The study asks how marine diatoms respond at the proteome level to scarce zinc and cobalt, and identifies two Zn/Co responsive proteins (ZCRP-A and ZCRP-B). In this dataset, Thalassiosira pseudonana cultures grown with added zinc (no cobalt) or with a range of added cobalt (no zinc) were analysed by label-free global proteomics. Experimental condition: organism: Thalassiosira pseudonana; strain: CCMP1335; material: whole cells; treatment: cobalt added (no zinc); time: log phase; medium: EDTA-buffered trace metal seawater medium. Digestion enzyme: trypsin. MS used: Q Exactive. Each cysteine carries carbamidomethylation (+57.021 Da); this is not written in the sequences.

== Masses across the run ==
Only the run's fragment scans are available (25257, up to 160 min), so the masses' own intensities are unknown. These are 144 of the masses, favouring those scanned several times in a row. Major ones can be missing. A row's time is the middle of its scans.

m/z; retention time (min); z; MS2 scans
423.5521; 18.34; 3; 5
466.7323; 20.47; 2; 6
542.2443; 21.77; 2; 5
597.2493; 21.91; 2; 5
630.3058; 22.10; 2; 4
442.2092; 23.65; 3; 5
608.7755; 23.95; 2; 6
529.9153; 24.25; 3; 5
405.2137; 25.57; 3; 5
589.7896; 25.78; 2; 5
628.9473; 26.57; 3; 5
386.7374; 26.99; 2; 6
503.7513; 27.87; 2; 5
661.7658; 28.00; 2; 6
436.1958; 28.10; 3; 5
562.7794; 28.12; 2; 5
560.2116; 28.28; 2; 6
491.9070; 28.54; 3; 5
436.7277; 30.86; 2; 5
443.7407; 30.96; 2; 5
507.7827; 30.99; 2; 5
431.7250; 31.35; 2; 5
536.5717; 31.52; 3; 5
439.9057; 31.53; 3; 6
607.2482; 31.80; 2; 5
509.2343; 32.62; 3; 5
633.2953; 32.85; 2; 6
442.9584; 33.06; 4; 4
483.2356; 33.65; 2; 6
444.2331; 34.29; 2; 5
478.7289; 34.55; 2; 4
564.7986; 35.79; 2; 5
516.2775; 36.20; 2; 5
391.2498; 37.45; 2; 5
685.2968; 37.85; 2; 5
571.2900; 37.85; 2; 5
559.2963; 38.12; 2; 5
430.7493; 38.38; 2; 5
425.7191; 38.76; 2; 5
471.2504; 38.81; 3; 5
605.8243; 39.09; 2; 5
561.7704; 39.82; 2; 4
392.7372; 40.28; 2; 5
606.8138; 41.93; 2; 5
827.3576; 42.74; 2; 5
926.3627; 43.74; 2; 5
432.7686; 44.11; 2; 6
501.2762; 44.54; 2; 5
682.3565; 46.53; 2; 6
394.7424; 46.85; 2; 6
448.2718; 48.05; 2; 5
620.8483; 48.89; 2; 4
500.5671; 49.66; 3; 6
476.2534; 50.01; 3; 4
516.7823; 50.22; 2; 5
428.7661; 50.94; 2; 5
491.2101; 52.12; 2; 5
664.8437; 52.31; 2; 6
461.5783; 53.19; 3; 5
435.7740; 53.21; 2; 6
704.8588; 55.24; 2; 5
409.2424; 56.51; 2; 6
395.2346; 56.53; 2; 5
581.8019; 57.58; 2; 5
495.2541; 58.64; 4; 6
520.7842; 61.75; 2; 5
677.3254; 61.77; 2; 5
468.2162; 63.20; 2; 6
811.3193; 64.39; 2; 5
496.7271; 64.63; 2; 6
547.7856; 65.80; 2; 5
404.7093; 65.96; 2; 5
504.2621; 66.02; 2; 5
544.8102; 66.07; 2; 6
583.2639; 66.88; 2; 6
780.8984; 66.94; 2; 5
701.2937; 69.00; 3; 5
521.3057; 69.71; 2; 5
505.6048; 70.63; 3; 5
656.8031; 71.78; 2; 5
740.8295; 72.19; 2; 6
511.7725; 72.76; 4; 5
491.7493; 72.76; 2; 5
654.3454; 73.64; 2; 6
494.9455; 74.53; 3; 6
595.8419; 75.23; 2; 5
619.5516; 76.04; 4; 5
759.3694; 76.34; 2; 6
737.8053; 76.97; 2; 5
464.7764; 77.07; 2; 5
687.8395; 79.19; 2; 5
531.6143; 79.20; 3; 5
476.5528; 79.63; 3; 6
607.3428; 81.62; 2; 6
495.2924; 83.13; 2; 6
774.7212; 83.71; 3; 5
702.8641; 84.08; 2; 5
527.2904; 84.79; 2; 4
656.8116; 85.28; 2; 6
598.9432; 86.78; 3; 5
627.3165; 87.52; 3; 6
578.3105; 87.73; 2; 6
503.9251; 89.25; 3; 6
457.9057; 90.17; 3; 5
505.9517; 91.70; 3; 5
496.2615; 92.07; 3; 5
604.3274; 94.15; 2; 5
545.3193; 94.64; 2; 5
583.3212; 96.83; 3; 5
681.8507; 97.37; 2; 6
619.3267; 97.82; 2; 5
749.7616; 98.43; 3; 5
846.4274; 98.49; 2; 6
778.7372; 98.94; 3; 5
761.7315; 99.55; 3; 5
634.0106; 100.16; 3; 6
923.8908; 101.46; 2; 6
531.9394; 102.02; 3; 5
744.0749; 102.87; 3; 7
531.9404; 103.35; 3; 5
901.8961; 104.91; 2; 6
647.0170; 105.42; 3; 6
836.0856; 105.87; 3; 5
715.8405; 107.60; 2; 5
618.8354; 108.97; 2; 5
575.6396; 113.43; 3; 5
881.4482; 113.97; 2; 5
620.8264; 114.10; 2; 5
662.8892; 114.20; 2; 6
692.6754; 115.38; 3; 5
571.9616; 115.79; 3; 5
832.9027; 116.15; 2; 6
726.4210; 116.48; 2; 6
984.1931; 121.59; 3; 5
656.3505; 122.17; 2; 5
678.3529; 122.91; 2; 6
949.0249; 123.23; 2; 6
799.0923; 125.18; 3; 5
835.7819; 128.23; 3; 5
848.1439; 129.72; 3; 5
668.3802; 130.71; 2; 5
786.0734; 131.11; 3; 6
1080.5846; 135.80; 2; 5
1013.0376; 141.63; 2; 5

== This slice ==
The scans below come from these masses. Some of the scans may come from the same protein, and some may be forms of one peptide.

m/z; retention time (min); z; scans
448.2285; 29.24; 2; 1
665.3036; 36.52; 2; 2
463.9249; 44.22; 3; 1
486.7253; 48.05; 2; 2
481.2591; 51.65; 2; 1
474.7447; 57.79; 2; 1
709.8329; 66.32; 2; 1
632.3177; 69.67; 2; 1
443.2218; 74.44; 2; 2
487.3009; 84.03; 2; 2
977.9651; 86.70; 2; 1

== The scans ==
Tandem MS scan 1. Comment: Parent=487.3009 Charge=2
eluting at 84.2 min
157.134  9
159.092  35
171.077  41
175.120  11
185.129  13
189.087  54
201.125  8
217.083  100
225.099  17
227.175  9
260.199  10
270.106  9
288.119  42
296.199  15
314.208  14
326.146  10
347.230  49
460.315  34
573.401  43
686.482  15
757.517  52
Fragment assignments: 157.134: int(AL-CO) | 185.129: int(AL) | 189.087: a2 | 201.125: int(LS) | 217.083: b2 | 227.175: int(LL) | 260.199: y2 | 270.106: b3-H2O | 288.119: b3 | 296.199: int(LLS-H2O) | 314.208: int(LLS) | 347.230: y3 | 460.315: y4 | 573.401: y5 | 686.482: y6 | 757.517: y7
Leading candidate: TDALLLSIK
Certainty: very strong
Source protein: phosphoenolpyruvate carboxylase (PEPC1, W8VKT0, Thalassiosira pseudonana)

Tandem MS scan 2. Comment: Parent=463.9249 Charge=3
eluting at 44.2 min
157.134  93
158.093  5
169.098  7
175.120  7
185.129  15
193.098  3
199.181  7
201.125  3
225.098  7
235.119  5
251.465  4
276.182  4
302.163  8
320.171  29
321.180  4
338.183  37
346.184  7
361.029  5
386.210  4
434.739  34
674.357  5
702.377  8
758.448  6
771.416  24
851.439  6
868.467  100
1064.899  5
Fragment assignments: 157.134: a2 | 158.093: y1-NH3 | 175.120: y1 | 185.129: b2 | 201.125: int(LS) | 225.098: int(SH) | 235.119: int(HP) | 320.171: int(LSH-H2O) | 338.183: int(LSH) | 346.184: y3 | 386.210: y7 2+ | 434.739: y8 2+ | 674.357: y6 | 771.416: y7 | 851.439: y8-NH3 | 868.467: y8
Leading candidate: AILSHPPNTINGR
Certainty: very strong
Source protein: phosphoenolpyruvate carboxylase (PEPC1, W8VKT0, Thalassiosira pseudonana)

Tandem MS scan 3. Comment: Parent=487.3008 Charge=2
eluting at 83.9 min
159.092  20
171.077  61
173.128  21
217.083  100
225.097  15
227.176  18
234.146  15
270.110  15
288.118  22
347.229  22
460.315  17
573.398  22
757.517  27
The same precursor as scan 1 and at about the same time. The peaks in common include scan 1's b2, b3, y3, y4, y5 and y7.
Fragment assignments: 217.083: b2 | 227.176: int(LL) | 270.110: b3-H2O | 288.118: b3 | 347.229: y3 | 460.315: y4 | 573.398: y5 | 757.517: y7
Leading candidate: TDALLLSIK
Certainty: very strong
Source protein: phosphoenolpyruvate carboxylase (PEPC1, W8VKT0, Thalassiosira pseudonana)

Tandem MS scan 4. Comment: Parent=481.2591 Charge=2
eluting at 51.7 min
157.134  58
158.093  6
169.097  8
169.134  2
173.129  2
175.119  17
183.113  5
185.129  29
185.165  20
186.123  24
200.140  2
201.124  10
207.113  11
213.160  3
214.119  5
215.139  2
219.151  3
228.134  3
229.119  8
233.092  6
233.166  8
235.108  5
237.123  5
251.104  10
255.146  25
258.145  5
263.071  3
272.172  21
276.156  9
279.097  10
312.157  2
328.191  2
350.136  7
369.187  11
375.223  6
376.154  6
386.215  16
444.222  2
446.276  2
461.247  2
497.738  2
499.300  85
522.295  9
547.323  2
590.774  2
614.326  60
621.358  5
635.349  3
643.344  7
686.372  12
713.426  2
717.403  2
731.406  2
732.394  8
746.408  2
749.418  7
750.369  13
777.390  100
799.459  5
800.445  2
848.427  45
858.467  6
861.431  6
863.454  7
Fragment assignments: 157.134: a2 | 158.093: y1-NH3 | 175.119: y1 | 185.129: b2 | 200.140: int(IN-CO) | 201.124: int(DI-CO) | 207.113: int(AY-CO) | 228.134: int(IN) | 229.119: int(DI) | 235.108: int(AY) | 251.104: int(YD-CO) | 255.146: y2-NH3 | 272.172: y2 | 279.097: int(YD) | 350.136: int(AYD) | 369.187: y3-NH3 | 386.215: y3 | 499.300: y4 | 614.326: y5 | 777.390: y6 | 848.427: y7
Leading candidate: LAYDINPR
Certainty: very strong
Source protein: phosphoenolpyruvate carboxylase (PEPC1, W8VKT0, Thalassiosira pseudonana)

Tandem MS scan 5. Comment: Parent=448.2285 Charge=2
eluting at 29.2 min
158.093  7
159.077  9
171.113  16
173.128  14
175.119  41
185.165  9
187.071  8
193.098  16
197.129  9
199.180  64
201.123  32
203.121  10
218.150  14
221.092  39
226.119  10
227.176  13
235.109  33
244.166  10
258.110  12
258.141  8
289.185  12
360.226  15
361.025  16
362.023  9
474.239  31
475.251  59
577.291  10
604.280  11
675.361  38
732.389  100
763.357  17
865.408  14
Fragment assignments: 159.077: int(DA-CO) | 187.071: int(DA) | 193.098: a2 | 201.123: y2-NH3 | 218.150: y2 | 221.092: b2 | 258.110: int(DAA) | 289.185: y3 | 360.226: y4 | 475.251: y5 | 675.361: y7 | 732.389: y8
Leading candidate: YGSIDAAAK
Certainty: strong
Source protein: RK28, ribosomal protein 28, 50S large ribosomal subunit, chloroplast (RK28, B5YNJ8, Thalassiosira pseudonana)

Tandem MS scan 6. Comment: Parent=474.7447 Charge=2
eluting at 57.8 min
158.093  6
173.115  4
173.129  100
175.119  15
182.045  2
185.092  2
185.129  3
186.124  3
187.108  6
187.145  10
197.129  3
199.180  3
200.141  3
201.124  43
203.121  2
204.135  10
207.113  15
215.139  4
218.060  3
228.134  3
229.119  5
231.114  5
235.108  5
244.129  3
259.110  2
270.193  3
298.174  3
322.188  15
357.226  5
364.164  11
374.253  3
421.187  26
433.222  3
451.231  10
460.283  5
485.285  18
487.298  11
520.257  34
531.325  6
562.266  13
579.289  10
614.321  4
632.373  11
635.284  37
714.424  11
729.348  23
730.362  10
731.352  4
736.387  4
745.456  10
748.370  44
Fragment assignments: 173.129: a2 | 186.124: y2-H2O | 187.108: y2-NH3 | 201.124: b2 | 204.135: y2 | 218.060: int(GC) | 229.119: int(LD) | 364.164: y3 | 421.187: y4 | 520.257: y5 | 635.284: y6 | 730.362: y7-H2O | 748.370: y7
Leading candidate: SLLDVGCGK
Certainty: very strong
Source protein: Methyltransferase type 11 domain-containing protein (THAPSDRAFT_9967, B8CCT1, Thalassiosira pseudonana)

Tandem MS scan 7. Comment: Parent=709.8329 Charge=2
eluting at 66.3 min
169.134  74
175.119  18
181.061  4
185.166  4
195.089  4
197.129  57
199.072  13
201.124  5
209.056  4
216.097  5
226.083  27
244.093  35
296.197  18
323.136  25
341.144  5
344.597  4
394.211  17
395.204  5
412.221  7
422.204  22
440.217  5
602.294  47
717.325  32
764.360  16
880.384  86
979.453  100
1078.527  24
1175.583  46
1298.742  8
Fragment assignments: 169.134: int(PV-CO) | 175.119: y1 | 197.129: int(PV) | 216.097: a2 | 226.083: b2-H2O | 244.093: b2 | 296.197: int(PVV) | 323.136: b3-H2O | 341.144: b3 | 412.221: a4 | 422.204: b4-H2O | 440.217: b4 | 602.294: y4 | 717.325: y5 | 880.384: y6 | 979.453: y7 | 1078.527: y8 | 1175.583: y9
Leading candidate: ENPVVYDYYTR
Certainty: very strong
Source protein: phosphoenolpyruvate carboxylase (PEPC1, W8VKT0, Thalassiosira pseudonana)

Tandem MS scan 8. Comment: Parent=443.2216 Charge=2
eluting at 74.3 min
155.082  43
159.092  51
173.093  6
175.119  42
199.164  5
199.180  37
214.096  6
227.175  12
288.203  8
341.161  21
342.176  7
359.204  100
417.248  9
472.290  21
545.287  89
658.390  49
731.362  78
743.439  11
Fragment assignments: 155.082: b2 | 159.092: imm(W) | 175.119: y1 | 341.161: b3 | 342.176: y3-NH3 | 359.204: y3 | 545.287: y4 | 731.362: y5
Leading candidate: GPWWPSR
Certainty: very strong
Source protein: Methyltransferase type 11 domain-containing protein (THAPSDRAFT_9967, B8CCT1, Thalassiosira pseudonana)

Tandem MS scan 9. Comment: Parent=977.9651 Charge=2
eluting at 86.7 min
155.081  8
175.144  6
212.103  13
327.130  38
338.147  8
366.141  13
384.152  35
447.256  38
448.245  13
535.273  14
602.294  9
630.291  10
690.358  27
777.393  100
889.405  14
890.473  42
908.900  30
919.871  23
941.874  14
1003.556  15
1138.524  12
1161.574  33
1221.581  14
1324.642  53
Fragment assignments: 155.081: b2 | 212.103: b3 | 327.130: int(PGGD) | 366.141: b5-H2O | 384.152: b5 | 448.245: y4 | 535.273: y5 | 602.294: a7 | 630.291: b7 | 1161.574: y11 | 1324.642: y12
Leading candidate: GPGGDFVYGNLNDLSTAEK with an M+1 precursor
Certainty: strong
Source protein: Uncharacterized protein (THAPSDRAFT_24157, B8C9B4, Thalassiosira pseudonana)

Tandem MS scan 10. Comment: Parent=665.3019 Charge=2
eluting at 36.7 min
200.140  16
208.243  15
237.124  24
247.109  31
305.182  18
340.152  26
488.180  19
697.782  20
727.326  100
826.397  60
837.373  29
Fragment assignments: 200.140: y2-H2O | 247.109: int(VM[Oxidation]) | 305.182: y3 | 340.152: b3-NH3 | 727.326: y7 | 826.397: y8
Leading candidate: QEVM[Oxidation]VGYSDSAK
Certainty: strong
Source protein: phosphoenolpyruvate carboxylase (PEPC1, W8VKT0, Thalassiosira pseudonana)

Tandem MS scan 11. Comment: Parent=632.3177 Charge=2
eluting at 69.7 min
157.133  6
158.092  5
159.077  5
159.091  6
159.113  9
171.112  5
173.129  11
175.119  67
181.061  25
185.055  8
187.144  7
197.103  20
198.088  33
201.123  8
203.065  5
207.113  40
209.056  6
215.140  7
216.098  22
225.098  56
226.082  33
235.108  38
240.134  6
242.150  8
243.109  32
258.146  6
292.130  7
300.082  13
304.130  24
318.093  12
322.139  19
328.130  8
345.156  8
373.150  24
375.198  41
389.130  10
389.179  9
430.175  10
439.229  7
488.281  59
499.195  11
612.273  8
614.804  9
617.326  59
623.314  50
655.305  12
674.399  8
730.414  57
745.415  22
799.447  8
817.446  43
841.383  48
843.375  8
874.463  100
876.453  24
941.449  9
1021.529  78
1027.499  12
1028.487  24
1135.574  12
Fragment assignments: 158.092: y1-NH3 | 173.129: int(SL-CO) | 175.119: y1 | 201.123: int(SL) | 225.098: b2-H2O | 226.082: b2-NH3 | 240.134: int(GSL-H2O) | 243.109: b2 | 258.146: int(GSL) | 292.130: int(FGS) | 373.150: b3-NH3 | 375.198: y3 | 430.175: b4-NH3 | 488.281: y4 | 617.326: y5 | 623.314: precursor-H2O 2+ | 730.414: y6 | 817.446: y7 | 874.463: y8 | 1021.529: y9 | 1135.574: y10
Leading candidate: QNFGSLEIAER
Certainty: very strong
Source protein: phosphoenolpyruvate carboxylase (PEPC1, W8VKT0, Thalassiosira pseudonana)

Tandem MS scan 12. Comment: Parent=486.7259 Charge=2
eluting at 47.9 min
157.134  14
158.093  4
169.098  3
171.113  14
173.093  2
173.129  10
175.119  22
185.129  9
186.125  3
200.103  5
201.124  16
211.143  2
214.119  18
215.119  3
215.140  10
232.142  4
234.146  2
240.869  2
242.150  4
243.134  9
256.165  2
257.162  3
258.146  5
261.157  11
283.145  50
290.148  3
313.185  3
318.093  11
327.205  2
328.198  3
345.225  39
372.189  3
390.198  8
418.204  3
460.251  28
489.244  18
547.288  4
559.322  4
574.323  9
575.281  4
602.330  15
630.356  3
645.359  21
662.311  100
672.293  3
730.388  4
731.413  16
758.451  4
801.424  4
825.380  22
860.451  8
Fragment assignments: 158.093: y1-NH3 | 171.113: int(LG) | 175.119: y1 | 232.142: y2 | 283.145: a2 | 318.093: int(SDD) | 328.198: y3-NH3 | 345.225: y3 | 460.251: y4 | 575.281: y5 | 662.311: y6 | 825.380: y7
Leading candidate: FYSDDLGR
Certainty: very strong
Source protein: RK28, ribosomal protein 28, 50S large ribosomal subunit, chloroplast (RK28, B5YNJ8, Thalassiosira pseudonana)

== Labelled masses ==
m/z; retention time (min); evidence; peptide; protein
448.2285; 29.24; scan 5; YGSIDAAAK; RK28
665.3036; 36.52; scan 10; QEVM[Oxidation]VGYSDSAK; PEPC1
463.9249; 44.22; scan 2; AILSHPPNTINGR; PEPC1
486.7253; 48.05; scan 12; FYSDDLGR; RK28
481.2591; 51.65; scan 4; LAYDINPR; PEPC1
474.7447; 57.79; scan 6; SLLDVGCGK; Methyltransferase type 11 domain-containing protein (B8CCT1)
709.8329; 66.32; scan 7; ENPVVYDYYTR; PEPC1
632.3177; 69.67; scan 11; QNFGSLEIAER; PEPC1
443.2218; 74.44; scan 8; GPWWPSR; Methyltransferase type 11 domain-containing protein (B8CCT1)
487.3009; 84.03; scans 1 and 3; TDALLLSIK; PEPC1
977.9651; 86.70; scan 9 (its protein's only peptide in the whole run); GPGGDFVYGNLNDLSTAEK with an M+1 precursor; Uncharacterized protein (B8C9B4) (rests on one peptide)

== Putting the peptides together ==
- Scans 1, 2, 3, 4, 7, 10 and 11: 6 peptides of phosphoenolpyruvate carboxylase (PEPC1, W8VKT0, Thalassiosira pseudonana). These scans cover residues 13-23, 47-54, 568-579, 629-641, 653-663 and 907-915 of its 925 residues.
- Scans 5 and 12: 2 peptides of RK28, ribosomal protein 28, 50S large ribosomal subunit, chloroplast (RK28, B5YNJ8, Thalassiosira pseudonana). These scans cover residues 37-44 and 61-69 of its 77 residues.
- Scans 6 and 8: 2 peptides of Methyltransferase type 11 domain-containing protein (THAPSDRAFT_9967, B8CCT1, Thalassiosira pseudonana). These scans cover residues 131-139 and 191-197 of its 375 residues.